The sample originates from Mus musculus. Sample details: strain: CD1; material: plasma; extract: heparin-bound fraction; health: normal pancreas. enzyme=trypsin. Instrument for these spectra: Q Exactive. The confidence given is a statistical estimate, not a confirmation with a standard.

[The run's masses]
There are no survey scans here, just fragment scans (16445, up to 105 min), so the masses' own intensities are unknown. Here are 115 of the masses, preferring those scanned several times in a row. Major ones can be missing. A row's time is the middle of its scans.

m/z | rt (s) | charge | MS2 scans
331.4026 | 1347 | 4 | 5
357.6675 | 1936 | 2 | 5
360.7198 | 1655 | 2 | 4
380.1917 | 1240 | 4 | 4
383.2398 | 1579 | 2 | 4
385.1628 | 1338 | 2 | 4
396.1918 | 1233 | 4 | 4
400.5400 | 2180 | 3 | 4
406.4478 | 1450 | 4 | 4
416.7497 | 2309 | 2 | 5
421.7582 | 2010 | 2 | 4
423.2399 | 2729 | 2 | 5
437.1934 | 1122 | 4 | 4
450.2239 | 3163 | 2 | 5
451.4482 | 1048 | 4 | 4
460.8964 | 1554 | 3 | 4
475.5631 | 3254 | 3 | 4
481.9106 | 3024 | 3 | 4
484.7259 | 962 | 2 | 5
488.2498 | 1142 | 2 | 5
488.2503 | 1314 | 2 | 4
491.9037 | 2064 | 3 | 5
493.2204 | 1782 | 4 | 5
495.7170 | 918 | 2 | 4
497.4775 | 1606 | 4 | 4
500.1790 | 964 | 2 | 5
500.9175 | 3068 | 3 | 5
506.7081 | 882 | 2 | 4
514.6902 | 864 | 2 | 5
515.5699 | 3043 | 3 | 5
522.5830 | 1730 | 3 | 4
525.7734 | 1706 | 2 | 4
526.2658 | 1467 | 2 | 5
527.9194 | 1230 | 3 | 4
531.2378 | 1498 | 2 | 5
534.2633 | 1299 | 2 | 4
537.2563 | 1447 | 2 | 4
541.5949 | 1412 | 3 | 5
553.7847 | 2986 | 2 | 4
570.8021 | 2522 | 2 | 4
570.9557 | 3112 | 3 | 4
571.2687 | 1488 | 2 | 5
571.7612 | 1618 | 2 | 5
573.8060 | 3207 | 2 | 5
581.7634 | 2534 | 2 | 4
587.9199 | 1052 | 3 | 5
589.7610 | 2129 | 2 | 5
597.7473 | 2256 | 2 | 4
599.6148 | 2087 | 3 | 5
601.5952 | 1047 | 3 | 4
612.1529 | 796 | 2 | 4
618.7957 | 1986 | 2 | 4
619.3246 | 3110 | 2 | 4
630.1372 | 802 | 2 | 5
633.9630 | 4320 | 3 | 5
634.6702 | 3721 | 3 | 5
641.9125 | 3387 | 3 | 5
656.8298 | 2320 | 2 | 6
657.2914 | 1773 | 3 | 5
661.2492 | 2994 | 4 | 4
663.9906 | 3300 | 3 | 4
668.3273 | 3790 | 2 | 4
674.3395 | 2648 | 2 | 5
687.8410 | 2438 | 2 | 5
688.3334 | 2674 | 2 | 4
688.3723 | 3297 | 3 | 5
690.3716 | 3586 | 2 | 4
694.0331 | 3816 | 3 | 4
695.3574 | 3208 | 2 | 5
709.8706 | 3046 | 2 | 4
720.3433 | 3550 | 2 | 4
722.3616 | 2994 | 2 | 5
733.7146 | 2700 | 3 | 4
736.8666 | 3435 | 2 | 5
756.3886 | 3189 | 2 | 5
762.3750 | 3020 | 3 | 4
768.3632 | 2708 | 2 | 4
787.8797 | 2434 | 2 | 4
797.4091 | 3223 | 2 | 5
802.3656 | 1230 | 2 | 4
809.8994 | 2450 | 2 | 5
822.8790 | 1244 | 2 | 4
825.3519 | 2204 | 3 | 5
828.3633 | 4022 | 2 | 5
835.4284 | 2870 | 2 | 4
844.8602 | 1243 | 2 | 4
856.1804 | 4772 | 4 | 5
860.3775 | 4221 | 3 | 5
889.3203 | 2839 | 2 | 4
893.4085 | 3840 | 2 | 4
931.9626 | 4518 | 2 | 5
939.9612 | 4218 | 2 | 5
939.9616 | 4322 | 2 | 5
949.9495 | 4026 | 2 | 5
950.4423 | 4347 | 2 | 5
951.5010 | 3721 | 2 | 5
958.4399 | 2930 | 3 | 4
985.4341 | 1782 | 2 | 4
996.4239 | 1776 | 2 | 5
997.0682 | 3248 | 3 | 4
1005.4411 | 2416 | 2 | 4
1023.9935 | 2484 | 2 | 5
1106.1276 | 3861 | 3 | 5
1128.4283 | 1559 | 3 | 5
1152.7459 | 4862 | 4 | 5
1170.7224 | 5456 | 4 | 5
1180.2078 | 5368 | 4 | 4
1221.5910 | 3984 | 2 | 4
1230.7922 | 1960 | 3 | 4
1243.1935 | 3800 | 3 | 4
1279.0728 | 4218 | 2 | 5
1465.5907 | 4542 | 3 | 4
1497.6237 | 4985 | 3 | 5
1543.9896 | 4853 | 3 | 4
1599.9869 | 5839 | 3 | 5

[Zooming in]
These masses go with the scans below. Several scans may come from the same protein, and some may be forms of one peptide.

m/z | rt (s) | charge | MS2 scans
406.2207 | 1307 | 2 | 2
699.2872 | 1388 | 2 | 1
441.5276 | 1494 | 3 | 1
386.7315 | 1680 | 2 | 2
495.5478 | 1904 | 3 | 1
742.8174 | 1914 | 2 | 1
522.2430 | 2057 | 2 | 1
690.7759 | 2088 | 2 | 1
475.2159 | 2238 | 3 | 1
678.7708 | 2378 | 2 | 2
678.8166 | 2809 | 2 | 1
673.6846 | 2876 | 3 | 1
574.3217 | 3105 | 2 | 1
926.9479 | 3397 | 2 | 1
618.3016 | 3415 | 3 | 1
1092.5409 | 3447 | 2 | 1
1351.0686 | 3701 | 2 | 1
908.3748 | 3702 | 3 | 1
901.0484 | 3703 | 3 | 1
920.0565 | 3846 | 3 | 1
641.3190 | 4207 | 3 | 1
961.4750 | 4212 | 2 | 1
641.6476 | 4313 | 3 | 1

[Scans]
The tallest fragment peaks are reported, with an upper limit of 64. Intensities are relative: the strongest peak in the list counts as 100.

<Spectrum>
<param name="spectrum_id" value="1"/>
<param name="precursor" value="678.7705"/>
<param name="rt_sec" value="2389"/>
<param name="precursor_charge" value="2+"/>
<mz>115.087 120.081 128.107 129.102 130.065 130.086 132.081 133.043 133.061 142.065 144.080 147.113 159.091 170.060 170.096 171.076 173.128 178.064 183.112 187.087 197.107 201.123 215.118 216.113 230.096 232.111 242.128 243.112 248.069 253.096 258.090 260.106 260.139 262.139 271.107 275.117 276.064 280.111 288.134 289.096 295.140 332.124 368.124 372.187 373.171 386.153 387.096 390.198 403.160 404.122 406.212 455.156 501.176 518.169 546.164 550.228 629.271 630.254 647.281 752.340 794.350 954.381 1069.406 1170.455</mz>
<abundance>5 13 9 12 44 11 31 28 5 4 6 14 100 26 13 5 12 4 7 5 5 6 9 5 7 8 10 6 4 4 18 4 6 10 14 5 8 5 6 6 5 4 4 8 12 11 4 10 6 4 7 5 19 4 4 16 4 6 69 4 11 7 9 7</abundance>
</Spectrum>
Peptide matches:
* WTDC(+57.02)FPC(+57.02)QDK	0.99
Peaks accounted for:
147.113: y1
262.139: y2
390.198: y3
550.228: y4
647.281: y5
794.350: y6
954.381: y7
1069.406: y8
1170.455: y9
288.134: b2
403.160: b3
129.102: y1-18
130.086: y1-17
372.187: y3-18
373.171: y3-17
629.271: y5-18
630.254: y5-17
260.139: a2
230.096: PC(+57.02)-28 internal
248.069: DC(+57.02)-28 internal
258.090: PC(+57.02) internal
276.064: DC(+57.02) internal
289.096: C(+57.02)Q internal
404.122: C(+57.02)QD internal
501.176: PC(+57.02)QD internal
120.081: imm F
133.043: imm C(cam)
159.091: imm W

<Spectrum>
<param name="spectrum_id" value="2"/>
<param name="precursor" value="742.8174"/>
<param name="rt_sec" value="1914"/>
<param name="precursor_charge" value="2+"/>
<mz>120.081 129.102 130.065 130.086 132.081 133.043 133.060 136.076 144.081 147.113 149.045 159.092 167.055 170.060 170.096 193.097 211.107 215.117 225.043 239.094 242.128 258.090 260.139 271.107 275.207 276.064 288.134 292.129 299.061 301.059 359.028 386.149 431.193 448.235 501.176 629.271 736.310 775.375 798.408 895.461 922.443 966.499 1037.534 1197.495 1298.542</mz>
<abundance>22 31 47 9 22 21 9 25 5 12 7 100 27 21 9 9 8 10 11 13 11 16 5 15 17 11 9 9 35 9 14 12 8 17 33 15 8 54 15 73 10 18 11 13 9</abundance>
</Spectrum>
Against scan 1, the neutral mass is about 128.09 Da heavier. Shared peaks include that scan's b2 and y1. Moved by the same mass: scan 1's y5 to 775.375 (y6 here), y6 to 922.443 (y7 here), y8 to 1197.495 (y9 here), y9 to 1298.542 (y10 here).
Peptide matches:
* WTDC(+57.02)FPC(+57.02)QDKK	0.99
Peaks accounted for:
147.113: y1
275.207: y2
775.375: y6
922.443: y7
1197.495: y9
1298.542: y10
288.134: b2
129.102: y1-18
130.086: y1-17
260.139: a2
386.149: PC(+57.02)Q internal
501.176: PC(+57.02)QD internal
629.271: PC(+57.02)QDK internal
120.081: imm F
133.043: imm C(cam)
159.092: imm W

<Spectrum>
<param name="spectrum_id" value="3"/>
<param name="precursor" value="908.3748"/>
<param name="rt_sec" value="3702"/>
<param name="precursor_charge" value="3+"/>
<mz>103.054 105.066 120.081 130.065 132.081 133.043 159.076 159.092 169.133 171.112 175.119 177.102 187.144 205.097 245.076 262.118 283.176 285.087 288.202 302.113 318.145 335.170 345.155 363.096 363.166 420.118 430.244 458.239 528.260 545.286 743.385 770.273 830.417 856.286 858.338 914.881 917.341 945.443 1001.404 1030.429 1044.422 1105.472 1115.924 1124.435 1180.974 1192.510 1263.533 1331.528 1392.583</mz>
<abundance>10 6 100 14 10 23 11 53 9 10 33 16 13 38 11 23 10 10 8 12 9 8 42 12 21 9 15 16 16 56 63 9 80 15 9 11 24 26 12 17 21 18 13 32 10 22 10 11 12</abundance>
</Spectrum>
Peptide matches:
* FGGTIC(+57.02)SGDIWDEASC(+57.02)DSPTPC(+57.02)LR plus a sodium ion in place of a proton (+21.982 Da), site not determined	0.90
Peaks accounted for:
175.119: y1
288.202: y2
545.286: y4
743.385: y6
830.417: y7
945.443: y8
1105.472: y9
1192.510: y10
1263.533: y11
1392.583: y12
858.338: y14(2+)
914.881: y15(2+)
1044.422: y18(2+)
1124.435: y19(2+)
1180.974: y20(2+)
205.097: b2
262.118: b3
363.166: b4
1331.528: b12
528.260: y4-17
1115.924: y19-17(2+)
345.155: b4-18
458.239: b5-18
177.102: a2
335.170: a4
159.076: GT internal
363.096: SC(+57.02)D internal
420.118: C(+57.02)SGD internal
120.081: imm F
133.043: imm C(cam)
159.092: imm W

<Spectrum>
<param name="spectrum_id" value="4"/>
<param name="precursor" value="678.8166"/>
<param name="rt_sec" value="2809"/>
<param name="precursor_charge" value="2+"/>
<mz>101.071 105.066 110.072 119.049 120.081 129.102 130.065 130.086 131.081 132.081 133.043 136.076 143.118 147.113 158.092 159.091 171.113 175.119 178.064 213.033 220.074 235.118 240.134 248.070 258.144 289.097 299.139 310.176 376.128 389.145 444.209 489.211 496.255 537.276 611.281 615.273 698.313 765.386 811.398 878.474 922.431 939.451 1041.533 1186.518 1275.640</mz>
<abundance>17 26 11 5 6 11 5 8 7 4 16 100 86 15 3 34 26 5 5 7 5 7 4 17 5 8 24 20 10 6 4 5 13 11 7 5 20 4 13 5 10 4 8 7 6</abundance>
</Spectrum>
Peptide matches:
* AVSC(+57.02)QLSDWYK	0.99
Peaks accounted for:
147.113: y1
310.176: y2
496.255: y3
611.281: y4
698.313: y5
811.398: y6
939.451: y7
1186.518: y9
171.113: b2
258.144: b3
129.102: y1-18
130.086: y1-17
922.431: y7-17
240.134: b3-18
143.118: a2
220.074: SC(+57.02)-28 internal
248.070: SC(+57.02) internal
289.097: C(+57.02)Q internal
376.128: SC(+57.02)Q internal
389.145: SDW internal
444.209: QLSD internal
489.211: SC(+57.02)QL internal
101.071: imm Q
133.043: imm C(cam)
136.076: imm Y
159.091: imm W

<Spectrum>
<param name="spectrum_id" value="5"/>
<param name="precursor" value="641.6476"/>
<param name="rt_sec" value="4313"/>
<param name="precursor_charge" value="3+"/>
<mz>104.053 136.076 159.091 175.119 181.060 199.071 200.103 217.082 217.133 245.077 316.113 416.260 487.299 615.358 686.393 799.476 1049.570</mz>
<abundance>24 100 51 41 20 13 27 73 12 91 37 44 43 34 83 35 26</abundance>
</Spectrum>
Peptide matches:
* DEAAN(+0.98)GLMASYLAQAGLAR	0.90
Peaks accounted for:
175.119: y1
416.260: y4
487.299: y5
615.358: y6
686.393: y7
799.476: y8
1049.570: y10
245.077: b2
316.113: b3
217.082: a2
200.103: AQ internal
104.053: imm M
136.076: imm Y

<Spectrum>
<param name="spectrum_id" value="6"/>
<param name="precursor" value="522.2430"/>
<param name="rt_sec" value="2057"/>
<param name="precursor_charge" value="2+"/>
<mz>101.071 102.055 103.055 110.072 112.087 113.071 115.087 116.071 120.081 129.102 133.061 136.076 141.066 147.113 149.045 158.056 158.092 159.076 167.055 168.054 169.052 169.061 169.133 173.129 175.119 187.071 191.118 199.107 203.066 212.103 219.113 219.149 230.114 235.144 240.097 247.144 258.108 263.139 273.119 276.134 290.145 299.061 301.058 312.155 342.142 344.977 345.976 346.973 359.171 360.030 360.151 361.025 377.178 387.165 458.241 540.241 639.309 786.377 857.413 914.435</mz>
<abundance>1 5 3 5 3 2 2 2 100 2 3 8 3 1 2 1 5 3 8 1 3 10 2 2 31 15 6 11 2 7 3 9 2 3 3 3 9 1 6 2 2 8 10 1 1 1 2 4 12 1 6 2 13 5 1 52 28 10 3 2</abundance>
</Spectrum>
Peptide matches:
* EGAFVYSDR	0.99
Peaks accounted for:
175.119: y1
290.145: y2
377.178: y3
540.241: y4
639.309: y5
786.377: y6
857.413: y7
914.435: y8
187.071: b2
258.108: b3
158.092: y1-17
273.119: y2-17
359.171: y3-18
360.151: y3-17
169.061: b2-18
240.097: b3-18
387.165: b4-18
102.055: a1
159.076: a2
230.114: a3
191.118: AF-28 internal
203.066: SD internal
219.113: AF internal
219.149: FV-28 internal
235.144: VY-28 internal
247.144: FV internal
263.139: VY internal
276.134: GAF internal
112.087: imm R-17
120.081: imm F
136.076: imm Y

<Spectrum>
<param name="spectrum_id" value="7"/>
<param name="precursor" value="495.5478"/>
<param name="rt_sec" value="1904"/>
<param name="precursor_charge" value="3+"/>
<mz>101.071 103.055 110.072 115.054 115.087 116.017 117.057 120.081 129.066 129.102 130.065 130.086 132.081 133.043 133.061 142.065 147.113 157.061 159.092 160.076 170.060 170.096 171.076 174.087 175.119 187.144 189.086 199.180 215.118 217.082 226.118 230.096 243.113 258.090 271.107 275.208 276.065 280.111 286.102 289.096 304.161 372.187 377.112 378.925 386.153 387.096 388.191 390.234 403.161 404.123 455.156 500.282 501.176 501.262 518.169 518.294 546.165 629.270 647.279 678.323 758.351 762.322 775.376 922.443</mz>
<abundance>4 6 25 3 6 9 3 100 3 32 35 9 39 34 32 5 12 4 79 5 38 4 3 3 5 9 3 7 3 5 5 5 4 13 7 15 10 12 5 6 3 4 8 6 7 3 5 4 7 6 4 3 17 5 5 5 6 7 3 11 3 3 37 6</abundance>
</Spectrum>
Same neutral mass as scan 2, at another charge and at about the same time. Recurring here: that scan's y1, y2, y6 and y7.
Peptide matches:
* WTDC(+57.02)FPC(+57.02)QDKK	0.99
Peaks accounted for:
147.113: y1
275.208: y2
390.234: y3
518.294: y4
678.323: y5
775.376: y6
388.191: y6(2+)
922.443: y7
403.161: b3
129.102: y1-18
130.086: y1-17
500.282: y4-18
501.262: y4-17
758.351: y6-17
372.187: QDK internal
377.112: TDC(+57.02) internal
404.123: C(+57.02)QD internal
501.176: PC(+57.02)QD internal
629.270: PC(+57.02)QDK internal
101.071: imm Q
120.081: imm F
133.043: imm C(cam)
159.092: imm W

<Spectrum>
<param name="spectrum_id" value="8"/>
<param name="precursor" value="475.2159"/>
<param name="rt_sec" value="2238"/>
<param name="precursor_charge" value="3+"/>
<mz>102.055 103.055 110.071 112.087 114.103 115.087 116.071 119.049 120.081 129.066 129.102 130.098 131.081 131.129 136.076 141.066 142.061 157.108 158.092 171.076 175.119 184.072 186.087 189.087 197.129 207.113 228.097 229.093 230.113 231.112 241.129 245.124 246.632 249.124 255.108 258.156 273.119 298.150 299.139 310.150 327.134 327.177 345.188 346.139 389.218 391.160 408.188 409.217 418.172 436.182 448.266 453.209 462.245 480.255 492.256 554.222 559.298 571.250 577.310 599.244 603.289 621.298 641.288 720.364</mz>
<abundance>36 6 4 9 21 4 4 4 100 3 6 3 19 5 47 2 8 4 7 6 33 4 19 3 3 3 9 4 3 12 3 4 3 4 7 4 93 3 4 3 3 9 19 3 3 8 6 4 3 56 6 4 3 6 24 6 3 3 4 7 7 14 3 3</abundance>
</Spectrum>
Peptide matches: unidentified

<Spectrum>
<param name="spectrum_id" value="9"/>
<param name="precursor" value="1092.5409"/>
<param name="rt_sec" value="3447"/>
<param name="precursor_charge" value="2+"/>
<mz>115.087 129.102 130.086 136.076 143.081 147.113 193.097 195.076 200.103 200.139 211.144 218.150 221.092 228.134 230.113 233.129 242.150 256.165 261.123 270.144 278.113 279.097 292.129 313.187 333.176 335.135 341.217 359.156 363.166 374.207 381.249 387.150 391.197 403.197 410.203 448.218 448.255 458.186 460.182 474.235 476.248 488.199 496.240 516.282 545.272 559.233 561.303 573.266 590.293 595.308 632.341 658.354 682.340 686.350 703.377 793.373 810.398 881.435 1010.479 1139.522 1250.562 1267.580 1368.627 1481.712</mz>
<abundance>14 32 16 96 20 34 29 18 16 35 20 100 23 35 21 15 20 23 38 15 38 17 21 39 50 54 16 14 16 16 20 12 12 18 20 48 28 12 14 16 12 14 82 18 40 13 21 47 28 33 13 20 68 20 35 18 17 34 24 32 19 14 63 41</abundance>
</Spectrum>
Peptide matches:
* AALGYNILTQEEAQSVYDAK	0.99
Peaks accounted for:
147.113: y1
218.150: y2
333.176: y3
496.240: y4
595.308: y5
682.340: y6
810.398: y7
881.435: y8
1010.479: y9
1139.522: y10
1267.580: y11
1368.627: y12
1481.712: y13
143.081: b2
256.165: b3
313.187: b4
476.248: b5
590.293: b6
703.377: b7
129.102: y1-18
130.086: y1-17
200.139: y2-18
793.373: y7-17
1250.562: y11-17
573.266: b6-17
686.350: b7-17
115.087: a2
448.255: a5
193.097: GY-28 internal
200.103: AQ internal
221.092: GY internal
228.134: NI internal
230.113: TQ internal
242.150: ALG internal
278.113: YN internal
279.097: YD internal
335.135: GYN internal
341.217: NIL internal
359.156: TQE internal
387.150: QEE internal
391.197: YNI internal
448.218: LGYN internal
458.186: QEEA internal
488.199: TQEE internal
136.076: imm Y

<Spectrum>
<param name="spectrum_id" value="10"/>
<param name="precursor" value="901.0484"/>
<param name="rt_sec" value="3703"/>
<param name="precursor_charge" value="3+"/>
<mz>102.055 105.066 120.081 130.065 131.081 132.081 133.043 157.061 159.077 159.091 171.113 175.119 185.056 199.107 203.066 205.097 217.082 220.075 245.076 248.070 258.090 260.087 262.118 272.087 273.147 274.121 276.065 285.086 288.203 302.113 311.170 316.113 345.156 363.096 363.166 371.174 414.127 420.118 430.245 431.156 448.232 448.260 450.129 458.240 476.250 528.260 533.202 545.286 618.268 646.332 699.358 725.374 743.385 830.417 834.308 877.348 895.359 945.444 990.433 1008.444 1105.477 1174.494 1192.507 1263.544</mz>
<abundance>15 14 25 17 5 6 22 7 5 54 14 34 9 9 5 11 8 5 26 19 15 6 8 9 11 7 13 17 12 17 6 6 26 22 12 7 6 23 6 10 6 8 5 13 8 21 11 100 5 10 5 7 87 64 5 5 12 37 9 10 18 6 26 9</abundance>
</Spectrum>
Relative to scan 3, this peptide measures about 21.98 Da lighter. Recurring here: that scan's y2, y4, y6, y7, y8, y9, y10 and y11.
Peptide matches:
* FGGTIC(+57.02)SGDIWDEASC(+57.02)DSPTPC(+57.02)LR	0.99
Peaks accounted for:
175.119: y1
288.203: y2
448.232: y3
545.286: y4
273.147: y4(2+)
646.332: y5
743.385: y6
830.417: y7
945.444: y8
1105.477: y9
1192.507: y10
1263.544: y11
205.097: b2
262.118: b3
363.166: b4
476.250: b5
895.359: b9
1008.444: b10
528.260: y4-17
725.374: y6-18
1174.494: y10-18
345.156: b4-18
458.240: b5-18
618.268: b6-18
877.348: b9-18
990.433: b10-18
131.081: GT-28 internal
159.077: GT internal
171.113: PT-28 internal
185.056: DS-18 internal
199.107: PT internal
203.066: DS internal
217.082: DE-28 internal
220.075: C(+57.02)S-28 internal
245.076: DE internal
248.070: C(+57.02)S internal
258.090: PC(+57.02) internal
260.087: SGD internal
274.121: IC(+57.02) internal
276.065: C(+57.02)D internal
302.113: WD internal
316.113: DEA internal
363.096: SC(+57.02)D internal
371.174: PC(+57.02)L internal
420.118: C(+57.02)SGD internal
431.156: WDE internal
450.129: SC(+57.02)DS internal
102.055: imm E
120.081: imm F
133.043: imm C(cam)
159.091: imm W

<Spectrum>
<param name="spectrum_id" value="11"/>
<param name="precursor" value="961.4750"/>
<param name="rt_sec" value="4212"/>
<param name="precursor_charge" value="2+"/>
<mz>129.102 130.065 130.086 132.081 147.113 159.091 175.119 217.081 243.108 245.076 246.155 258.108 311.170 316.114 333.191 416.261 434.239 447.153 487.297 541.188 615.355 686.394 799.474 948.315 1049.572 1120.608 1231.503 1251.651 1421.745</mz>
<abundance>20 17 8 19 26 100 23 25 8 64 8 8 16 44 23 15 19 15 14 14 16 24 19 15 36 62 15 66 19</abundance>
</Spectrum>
Relative to scan 5, this peptide measures about 0.99 Da lighter. Recurring here: scan 5's b3, y1, y4, y5, y6, y7, y8 and y10.
Peptide matches:
* DEAANGLMASYLAQAGLAR	0.99
Peaks accounted for:
175.119: y1
246.155: y2
416.261: y4
487.297: y5
615.355: y6
686.394: y7
799.474: y8
1049.572: y10
1120.608: y11
1251.651: y12
1421.745: y14
245.076: b2
316.114: b3
541.188: b6-17
217.081: a2
243.108: ANG internal

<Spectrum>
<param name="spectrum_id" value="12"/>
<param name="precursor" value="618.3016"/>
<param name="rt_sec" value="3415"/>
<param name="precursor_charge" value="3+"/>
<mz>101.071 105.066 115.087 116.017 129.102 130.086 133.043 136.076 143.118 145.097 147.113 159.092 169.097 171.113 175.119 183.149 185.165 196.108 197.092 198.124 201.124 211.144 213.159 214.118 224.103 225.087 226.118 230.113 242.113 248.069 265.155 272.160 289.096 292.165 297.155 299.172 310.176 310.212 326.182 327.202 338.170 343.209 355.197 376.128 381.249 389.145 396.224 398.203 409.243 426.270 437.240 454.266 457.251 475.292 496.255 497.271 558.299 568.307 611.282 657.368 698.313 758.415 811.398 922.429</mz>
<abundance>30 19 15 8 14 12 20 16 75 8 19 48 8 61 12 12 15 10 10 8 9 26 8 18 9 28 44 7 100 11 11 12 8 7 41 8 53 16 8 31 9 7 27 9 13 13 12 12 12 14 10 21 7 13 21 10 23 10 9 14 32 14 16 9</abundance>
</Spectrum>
Compared with scan 4, the neutral mass is about 496.26 Da heavier. Recurring here: that scan's b2, y1, y2, y3, y4, y5 and y6.
Peptide matches:
* AVTPQAVSC(+57.02)QLSDWYK	0.99
Peaks accounted for:
147.113: y1
310.176: y2
496.255: y3
611.282: y4
698.313: y5
811.398: y6
171.113: b2
272.160: b3
497.271: b5
568.307: b6
129.102: y1-18
130.086: y1-17
292.165: y2-18
922.429: y7-17
143.118: a2
297.155: PQA internal
299.172: QAV internal
376.128: SC(+57.02)Q internal
389.145: SDW internal
396.224: PQAV internal
398.203: TPQA internal
101.071: imm Q
133.043: imm C(cam)
136.076: imm Y
159.092: imm W

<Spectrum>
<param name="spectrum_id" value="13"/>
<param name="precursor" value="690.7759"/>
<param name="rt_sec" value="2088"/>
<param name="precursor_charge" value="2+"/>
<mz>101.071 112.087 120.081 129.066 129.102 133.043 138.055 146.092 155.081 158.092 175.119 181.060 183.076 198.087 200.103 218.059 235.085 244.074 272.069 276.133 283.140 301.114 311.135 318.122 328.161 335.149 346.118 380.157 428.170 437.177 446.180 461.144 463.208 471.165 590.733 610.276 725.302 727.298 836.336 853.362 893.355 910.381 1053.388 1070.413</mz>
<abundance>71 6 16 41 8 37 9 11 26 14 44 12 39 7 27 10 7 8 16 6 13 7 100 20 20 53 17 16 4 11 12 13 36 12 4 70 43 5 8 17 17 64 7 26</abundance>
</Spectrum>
Peptide matches:
* (-17.03)-QAQC(+57.02)GQDFQC(+57.02)R	0.99
Peaks accounted for:
175.119: y1
335.149: y2
463.208: y3
610.276: y4
725.302: y5
853.362: y6
910.381: y7
1070.413: y8
183.076: b2
311.135: b3
471.165: b4
158.092: y1-17
318.122: y2-17
446.180: y3-17
836.336: y6-17
893.355: y7-17
1053.388: y8-17
590.733: y9-18(2+)
155.081: a2
283.140: a3
200.103: AQ internal
218.059: C(+57.02)G internal
276.133: FQ internal
301.114: GQD internal
346.118: QC(+57.02)G internal
461.144: C(+57.02)GQD internal
101.071: imm Q
112.087: imm R-17
120.081: imm F
133.043: imm C(cam)

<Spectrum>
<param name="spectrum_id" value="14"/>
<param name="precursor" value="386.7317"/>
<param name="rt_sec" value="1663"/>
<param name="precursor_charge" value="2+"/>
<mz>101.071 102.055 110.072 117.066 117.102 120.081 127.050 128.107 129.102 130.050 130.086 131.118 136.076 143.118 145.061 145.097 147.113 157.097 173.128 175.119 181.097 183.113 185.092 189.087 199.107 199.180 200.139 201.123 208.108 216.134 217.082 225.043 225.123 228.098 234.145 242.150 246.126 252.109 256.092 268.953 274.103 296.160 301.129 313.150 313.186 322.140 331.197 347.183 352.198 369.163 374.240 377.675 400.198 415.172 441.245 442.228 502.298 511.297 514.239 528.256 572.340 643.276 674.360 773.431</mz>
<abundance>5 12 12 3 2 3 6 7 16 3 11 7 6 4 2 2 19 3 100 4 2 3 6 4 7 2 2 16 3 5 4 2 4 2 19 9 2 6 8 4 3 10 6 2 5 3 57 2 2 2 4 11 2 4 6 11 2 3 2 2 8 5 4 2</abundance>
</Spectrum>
Peptide matches:
* SLLQPSK	0.45
Peaks accounted for:
147.113: y1
234.145: y2
331.197: y3
572.340: y5
201.123: b2
129.102: y1-18
130.086: y1-17
216.134: y2-18
313.186: y3-18
441.245: y4-18
442.228: y4-17
183.113: b2-18
173.128: a2
157.097: PS-28 internal
185.092: PS internal
242.150: LQ internal
313.150: QPS internal
101.071: imm Q

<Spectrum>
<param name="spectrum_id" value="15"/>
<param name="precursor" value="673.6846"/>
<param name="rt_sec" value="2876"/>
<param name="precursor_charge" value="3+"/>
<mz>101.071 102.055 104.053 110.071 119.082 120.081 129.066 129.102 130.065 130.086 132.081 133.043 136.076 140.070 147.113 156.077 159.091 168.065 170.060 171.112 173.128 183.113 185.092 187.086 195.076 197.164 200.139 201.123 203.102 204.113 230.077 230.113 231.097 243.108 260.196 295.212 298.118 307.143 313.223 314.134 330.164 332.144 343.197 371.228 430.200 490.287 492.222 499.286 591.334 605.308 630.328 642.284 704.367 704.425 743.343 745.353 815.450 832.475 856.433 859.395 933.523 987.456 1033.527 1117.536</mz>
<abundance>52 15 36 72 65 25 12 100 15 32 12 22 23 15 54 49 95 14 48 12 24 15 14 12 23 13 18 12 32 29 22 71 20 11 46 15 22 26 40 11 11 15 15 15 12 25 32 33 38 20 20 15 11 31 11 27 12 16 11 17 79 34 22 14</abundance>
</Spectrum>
Peptide matches:
* KAIGEMDNQVTQLTTELK	0.99
Peaks accounted for:
147.113: y1
260.196: y2
490.287: y4
591.334: y5
832.475: y7
933.523: y8
200.139: b2
313.223: b3
499.286: b5
630.328: b6
745.353: b7
859.395: b8
430.200: b8(2+)
987.456: b9
129.102: y1-18
130.086: y1-17
371.228: y3-18
815.450: y7-17
183.113: b2-17
295.212: b3-18
314.134: TTE-18 internal
332.144: TTE internal
343.197: TQL internal
101.071: imm Q
102.055: imm E
104.053: imm M

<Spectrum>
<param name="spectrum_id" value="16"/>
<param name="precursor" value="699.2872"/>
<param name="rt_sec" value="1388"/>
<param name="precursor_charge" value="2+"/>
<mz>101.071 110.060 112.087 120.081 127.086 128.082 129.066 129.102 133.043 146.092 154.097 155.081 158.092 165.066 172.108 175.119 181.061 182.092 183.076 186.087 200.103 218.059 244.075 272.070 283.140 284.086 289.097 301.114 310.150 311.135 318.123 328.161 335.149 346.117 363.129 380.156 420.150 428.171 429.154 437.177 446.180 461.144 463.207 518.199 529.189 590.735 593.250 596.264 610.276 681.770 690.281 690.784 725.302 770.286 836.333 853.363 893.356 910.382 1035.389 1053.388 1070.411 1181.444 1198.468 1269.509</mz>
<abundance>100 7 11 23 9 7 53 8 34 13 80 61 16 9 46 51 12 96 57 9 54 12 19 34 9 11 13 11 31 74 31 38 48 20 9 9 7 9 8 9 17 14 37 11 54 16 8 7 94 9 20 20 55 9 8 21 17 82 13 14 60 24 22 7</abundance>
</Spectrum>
Compared with scan 13, the neutral mass is about 17.02 Da heavier. Recurring here: scan 13's y1, y2, y3, y4, y5, y6, y7 and y8. Moved by the same mass: scan 13's b2 to 200.103, b3 to 328.161.
Peptide matches:
* QAQC(+57.02)GQDFQC(+57.02)R	0.99
Peaks accounted for:
175.119: y1
335.149: y2
463.207: y3
610.276: y4
725.302: y5
853.363: y6
910.382: y7
1070.411: y8
1198.468: y9
1269.509: y10
200.103: b2
328.161: b3
158.092: y1-17
318.123: y2-17
446.180: y3-17
593.250: y4-17
836.333: y6-17
893.356: y7-17
1053.388: y8-17
1181.444: y9-17
590.735: y9-18(2+)
182.092: b2-18
183.076: b2-17
310.150: b3-18
311.135: b3-17
770.286: b7-18
101.071: a1
172.108: a2
690.281: precursor-18(2+)
186.087: GQ internal
218.059: C(+57.02)G internal
289.097: QC(+57.02) internal
301.114: GQD internal
346.117: QC(+57.02)G internal
461.144: C(+57.02)GQD internal
112.087: imm R-17
120.081: imm F
133.043: imm C(cam)
690.784: precursor-18(2+) iso1

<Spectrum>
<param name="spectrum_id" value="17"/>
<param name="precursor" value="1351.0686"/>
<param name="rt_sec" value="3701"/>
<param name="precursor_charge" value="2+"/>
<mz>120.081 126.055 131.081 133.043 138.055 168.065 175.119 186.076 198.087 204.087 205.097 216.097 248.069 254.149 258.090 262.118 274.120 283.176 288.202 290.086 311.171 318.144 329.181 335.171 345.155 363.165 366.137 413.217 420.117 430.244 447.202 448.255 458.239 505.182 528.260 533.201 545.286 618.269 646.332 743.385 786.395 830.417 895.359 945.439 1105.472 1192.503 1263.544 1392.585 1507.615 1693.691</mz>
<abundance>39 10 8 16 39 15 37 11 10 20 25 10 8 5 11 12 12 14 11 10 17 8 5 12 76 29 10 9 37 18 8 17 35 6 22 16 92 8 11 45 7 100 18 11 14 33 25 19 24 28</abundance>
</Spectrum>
Same neutral mass as scan 10, in a different charge state and at about the same time. The peaks in common include that scan's y4, y5, y6, y7, y8, y9, y10 and y11.
Peptide matches:
* FGGTIC(+57.02)SGDIWDEASC(+57.02)DSPTPC(+57.02)LR	0.99
Peaks accounted for:
175.119: y1
288.202: y2
545.286: y4
646.332: y5
743.385: y6
830.417: y7
945.439: y8
1105.472: y9
1192.503: y10
1263.544: y11
1392.585: y12
1507.615: y13
1693.691: y14
205.097: b2
262.118: b3
363.165: b4
895.359: b9
528.260: y4-17
345.155: b4-18
458.239: b5-18
618.269: b6-18
335.171: a4
198.087: GGT-18 internal
216.097: GGT internal
248.069: C(+57.02)S internal
258.090: PC(+57.02) internal
274.120: IC(+57.02) internal
329.181: GGTI internal
420.117: C(+57.02)SGD internal
120.081: imm F
133.043: imm C(cam)

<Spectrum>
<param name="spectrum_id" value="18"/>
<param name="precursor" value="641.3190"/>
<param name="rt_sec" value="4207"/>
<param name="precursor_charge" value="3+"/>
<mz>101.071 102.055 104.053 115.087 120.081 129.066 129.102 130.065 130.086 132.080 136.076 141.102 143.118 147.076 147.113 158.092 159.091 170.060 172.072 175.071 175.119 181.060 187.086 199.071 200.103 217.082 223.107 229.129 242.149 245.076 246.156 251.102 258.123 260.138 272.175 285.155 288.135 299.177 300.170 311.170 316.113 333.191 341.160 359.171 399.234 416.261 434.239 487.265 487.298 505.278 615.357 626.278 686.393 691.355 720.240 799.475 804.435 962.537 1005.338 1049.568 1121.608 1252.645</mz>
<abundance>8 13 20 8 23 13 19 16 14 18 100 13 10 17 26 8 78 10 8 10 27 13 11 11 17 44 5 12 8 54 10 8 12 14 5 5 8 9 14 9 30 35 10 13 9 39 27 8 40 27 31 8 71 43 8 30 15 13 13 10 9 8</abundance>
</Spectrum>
Same neutral mass as scan 11, at another charge and at about the same time. Recurring here: scan 11's y1, y2, y4, y5, y6, y7, y8 and y10.
Peptide matches:
* DEAANGLMASYLAQAGLAR	0.99
Peaks accounted for:
175.119: y1
246.156: y2
416.261: y4
487.298: y5
615.357: y6
686.393: y7
799.475: y8
962.537: y9
1049.568: y10
245.076: b2
316.113: b3
158.092: y1-17
229.129: y2-17
399.234: y4-17
217.082: a2
129.066: AG internal
172.072: NG internal
200.103: AQ internal
223.107: SY-28 internal
242.149: AGL internal
251.102: SY internal
285.155: NGL internal
101.071: imm Q
102.055: imm E
104.053: imm M
136.076: imm Y

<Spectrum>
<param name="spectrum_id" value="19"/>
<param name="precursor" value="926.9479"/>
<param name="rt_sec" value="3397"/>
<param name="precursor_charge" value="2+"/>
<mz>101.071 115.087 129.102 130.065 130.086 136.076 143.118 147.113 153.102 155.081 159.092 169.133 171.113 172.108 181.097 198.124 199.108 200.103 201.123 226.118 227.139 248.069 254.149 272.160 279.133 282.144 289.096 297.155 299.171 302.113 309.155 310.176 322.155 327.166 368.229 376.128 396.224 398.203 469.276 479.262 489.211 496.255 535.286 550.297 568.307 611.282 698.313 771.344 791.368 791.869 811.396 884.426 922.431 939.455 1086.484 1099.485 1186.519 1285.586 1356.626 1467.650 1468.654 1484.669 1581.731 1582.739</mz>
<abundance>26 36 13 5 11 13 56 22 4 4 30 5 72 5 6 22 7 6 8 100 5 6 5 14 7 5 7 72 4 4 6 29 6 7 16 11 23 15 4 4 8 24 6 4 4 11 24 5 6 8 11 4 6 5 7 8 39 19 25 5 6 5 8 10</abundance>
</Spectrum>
Same neutral mass as scan 12, at another charge and at about the same time. Recurring here: scan 12's b3, b6, y1, y2, y3, y4, y5 and y6.
Peptide matches:
* AVTPQAVSC(+57.02)QLSDWYK	0.99
Peaks accounted for:
147.113: y1
310.176: y2
496.255: y3
611.282: y4
698.313: y5
811.396: y6
939.455: y7
1099.485: y8
1186.519: y9
1285.586: y10
1356.626: y11
1484.669: y12
1581.731: y13
791.368: y13(2+)
171.113: b2
272.160: b3
568.307: b6
129.102: y1-18
130.086: y1-17
922.431: y7-17
1467.650: y12-17
153.102: b2-18
254.149: b3-18
479.262: b5-18
550.297: b6-18
143.118: a2
172.108: QA-28 internal
181.097: TP-18 internal
198.124: PQ-28 internal
199.108: TP internal
200.103: QA internal
201.123: VT internal
226.118: PQ internal
248.069: SC(+57.02) internal
289.096: C(+57.02)Q internal
297.155: PQA internal
299.171: QAV internal
302.113: DW internal
309.155: TPQ-18 internal
327.166: TPQ internal
376.128: SC(+57.02)Q internal
396.224: PQAV internal
398.203: TPQA internal
489.211: SC(+57.02)QL internal
101.071: imm Q
136.076: imm Y
159.092: imm W
791.869: y13(2+) iso1
1468.654: y12-17 iso1
1582.739: y13 iso1

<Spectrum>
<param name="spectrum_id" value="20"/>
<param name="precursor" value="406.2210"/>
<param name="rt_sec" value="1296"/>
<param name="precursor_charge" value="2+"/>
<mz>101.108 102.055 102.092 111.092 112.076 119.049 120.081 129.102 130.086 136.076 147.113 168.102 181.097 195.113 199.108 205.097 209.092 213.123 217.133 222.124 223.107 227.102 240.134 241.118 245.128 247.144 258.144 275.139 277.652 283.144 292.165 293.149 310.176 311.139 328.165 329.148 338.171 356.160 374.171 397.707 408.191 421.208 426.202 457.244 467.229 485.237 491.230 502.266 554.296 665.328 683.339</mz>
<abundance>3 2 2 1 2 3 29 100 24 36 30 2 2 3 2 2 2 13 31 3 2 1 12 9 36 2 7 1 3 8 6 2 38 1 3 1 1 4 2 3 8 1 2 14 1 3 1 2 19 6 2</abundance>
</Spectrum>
Peptide matches:
* GLSPFYK	0.80
Peaks accounted for:
147.113: y1
310.176: y2
457.244: y3
554.296: y4
277.652: y4(2+)
258.144: b3
502.266: b5
665.328: b6
129.102: y1-18
130.086: y1-17
292.165: y2-18
293.149: y2-17
240.134: b3-18
397.707: precursor-17(2+)
217.133: PF-28 internal
245.128: PF internal
283.144: FY-28 internal
311.139: FY internal
408.191: PFY internal
101.108: imm K
120.081: imm F
136.076: imm Y

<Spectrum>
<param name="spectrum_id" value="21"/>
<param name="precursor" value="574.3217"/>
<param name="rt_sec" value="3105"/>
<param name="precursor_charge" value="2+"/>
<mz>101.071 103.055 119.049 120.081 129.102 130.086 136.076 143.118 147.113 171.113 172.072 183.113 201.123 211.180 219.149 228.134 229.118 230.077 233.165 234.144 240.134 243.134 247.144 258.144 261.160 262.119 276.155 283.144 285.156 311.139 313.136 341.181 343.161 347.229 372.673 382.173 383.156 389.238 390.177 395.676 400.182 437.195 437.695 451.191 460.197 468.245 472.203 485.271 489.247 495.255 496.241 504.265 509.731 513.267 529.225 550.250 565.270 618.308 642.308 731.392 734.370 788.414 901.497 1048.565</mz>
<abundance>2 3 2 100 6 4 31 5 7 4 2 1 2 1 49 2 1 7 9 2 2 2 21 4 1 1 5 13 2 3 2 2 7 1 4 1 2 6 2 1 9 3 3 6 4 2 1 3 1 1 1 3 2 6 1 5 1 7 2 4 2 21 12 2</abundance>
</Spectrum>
Peptide matches:
* VFIGINDLEK	0.99
Peaks accounted for:
147.113: y1
276.155: y2
389.238: y3
504.265: y4
618.308: y5
731.392: y6
788.414: y7
901.497: y8
1048.565: y9
247.144: b2
129.102: y1-18
130.086: y1-17
258.144: y2-18
219.149: a2
143.118: IG-28 internal
171.113: IG internal
201.123: DL-28 internal
228.134: IN internal
229.118: DL internal
230.077: ND internal
233.165: FI-28 internal
243.134: LE internal
261.160: FI internal
285.156: GIN internal
343.161: IND internal
400.182: GIND internal
472.203: NDLE internal
120.081: imm F

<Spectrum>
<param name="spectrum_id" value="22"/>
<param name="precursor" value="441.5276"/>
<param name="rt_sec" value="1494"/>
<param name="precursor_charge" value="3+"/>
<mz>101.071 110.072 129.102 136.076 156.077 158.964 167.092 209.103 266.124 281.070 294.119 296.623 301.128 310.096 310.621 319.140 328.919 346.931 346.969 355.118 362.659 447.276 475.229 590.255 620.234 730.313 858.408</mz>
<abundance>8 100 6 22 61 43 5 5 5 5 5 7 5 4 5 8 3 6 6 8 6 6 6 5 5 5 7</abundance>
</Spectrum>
Peptide matches: unassigned

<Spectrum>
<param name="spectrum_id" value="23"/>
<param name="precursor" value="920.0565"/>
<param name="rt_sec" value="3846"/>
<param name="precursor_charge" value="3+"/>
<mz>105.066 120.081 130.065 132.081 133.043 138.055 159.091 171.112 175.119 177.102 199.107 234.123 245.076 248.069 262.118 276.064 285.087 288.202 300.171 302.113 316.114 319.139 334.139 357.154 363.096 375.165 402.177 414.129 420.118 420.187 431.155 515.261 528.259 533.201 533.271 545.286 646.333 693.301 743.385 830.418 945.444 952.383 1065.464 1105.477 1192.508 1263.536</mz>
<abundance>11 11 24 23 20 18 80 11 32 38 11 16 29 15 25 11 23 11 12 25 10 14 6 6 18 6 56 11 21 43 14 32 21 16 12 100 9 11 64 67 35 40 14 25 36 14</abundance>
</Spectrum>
Against scan 10, this peptide measures about 57.02 Da heavier. The peaks in common include scan 10's y4, y5, y6, y7, y8, y9, y10 and y11. Moved by the same mass: that scan's b2 to 262.118, b3 to 319.139, b4 to 420.187, b5 to 533.271, b9 to 952.383.
Peptide matches:
* (+57.02)-FGGTIC(+57.02)SGDIWDEASC(+57.02)DSPTPC(+57.02)LR	0.75
Peaks accounted for:
175.119: y1
288.202: y2
545.286: y4
646.333: y5
743.385: y6
830.418: y7
945.444: y8
1105.477: y9
1192.508: y10
1263.536: y11
262.118: b2
319.139: b3
420.187: b4
533.271: b5
693.301: b6
952.383: b9
1065.464: b10
528.259: y4-17
402.177: b4-18
515.261: b5-18
177.102: a1
234.123: a2
171.112: PT-28 internal
199.107: PT internal
245.076: DE internal
248.069: C(+57.02)S internal
276.064: C(+57.02)D internal
300.171: IW internal
302.113: WD internal
316.114: DEA internal
363.096: SC(+57.02)D internal
420.118: C(+57.02)SGD internal
431.155: WDE internal
120.081: imm F
133.043: imm C(cam)
159.091: imm W

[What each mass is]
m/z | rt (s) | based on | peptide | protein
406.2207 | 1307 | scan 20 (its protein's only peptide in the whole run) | GLSPFYK (uncertain) | Ccdc93, if the peptide is right (rests on one peptide)
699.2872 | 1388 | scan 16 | QAQC(+57.02)GQDFQC(+57.02)R | C8a
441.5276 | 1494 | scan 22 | unknown | -
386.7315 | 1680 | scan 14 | SLLQPSK (only a guess) | C8a, if the peptide is right
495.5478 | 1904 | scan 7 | WTDC(+57.02)FPC(+57.02)QDKK | C8a
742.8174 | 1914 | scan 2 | WTDC(+57.02)FPC(+57.02)QDKK | C8a
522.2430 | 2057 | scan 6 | EGAFVYSDR | Colec11
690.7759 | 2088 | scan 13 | (-17.03)-QAQC(+57.02)GQDFQC(+57.02)R | C8a
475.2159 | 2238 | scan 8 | unknown | -
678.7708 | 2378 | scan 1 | WTDC(+57.02)FPC(+57.02)QDK | C8a
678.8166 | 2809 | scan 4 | AVSC(+57.02)QLSDWYK | C8a
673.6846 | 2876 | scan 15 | KAIGEMDNQVTQLTTELK | Colec11
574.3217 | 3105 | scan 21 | VFIGINDLEK | Colec11
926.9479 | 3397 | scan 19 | AVTPQAVSC(+57.02)QLSDWYK | C8a
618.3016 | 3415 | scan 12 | AVTPQAVSC(+57.02)QLSDWYK | C8a
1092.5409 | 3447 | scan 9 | AALGYNILTQEEAQSVYDAK | C8a
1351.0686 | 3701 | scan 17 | FGGTIC(+57.02)SGDIWDEASC(+57.02)DSPTPC(+57.02)LR | C8a
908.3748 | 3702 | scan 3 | FGGTIC(+57.02)SGDIWDEASC(+57.02)DSPTPC(+57.02)LR plus a sodium ion in place of a proton (+21.982 Da), site not determined | C8a
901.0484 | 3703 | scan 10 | FGGTIC(+57.02)SGDIWDEASC(+57.02)DSPTPC(+57.02)LR | C8a
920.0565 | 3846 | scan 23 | (+57.02)-FGGTIC(+57.02)SGDIWDEASC(+57.02)DSPTPC(+57.02)LR (uncertain) | C8a, if the peptide is right
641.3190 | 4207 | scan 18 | DEAANGLMASYLAQAGLAR | Colec11
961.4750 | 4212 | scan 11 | DEAANGLMASYLAQAGLAR | Colec11
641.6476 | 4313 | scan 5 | DEAAN(+0.98)GLMASYLAQAGLAR | Colec11

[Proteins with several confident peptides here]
- Scans 1, 2, 3, 4, 7, 9, 10, 12, 13, 16, 17 and 19: 7 peptides of Complement component C8 alpha chain (C8a, Q8K182). These scans cover residues 31-57, 69-103 and 152-171 of its 587 residues. Scans 14 and 23 may belong here too.
- Scans 5, 6, 11, 15, 18 and 21: 4 peptides of Collectin-11 (Colec11, Q3SXB8). These scans cover residues 121-138 and 183-220 of its 272 residues.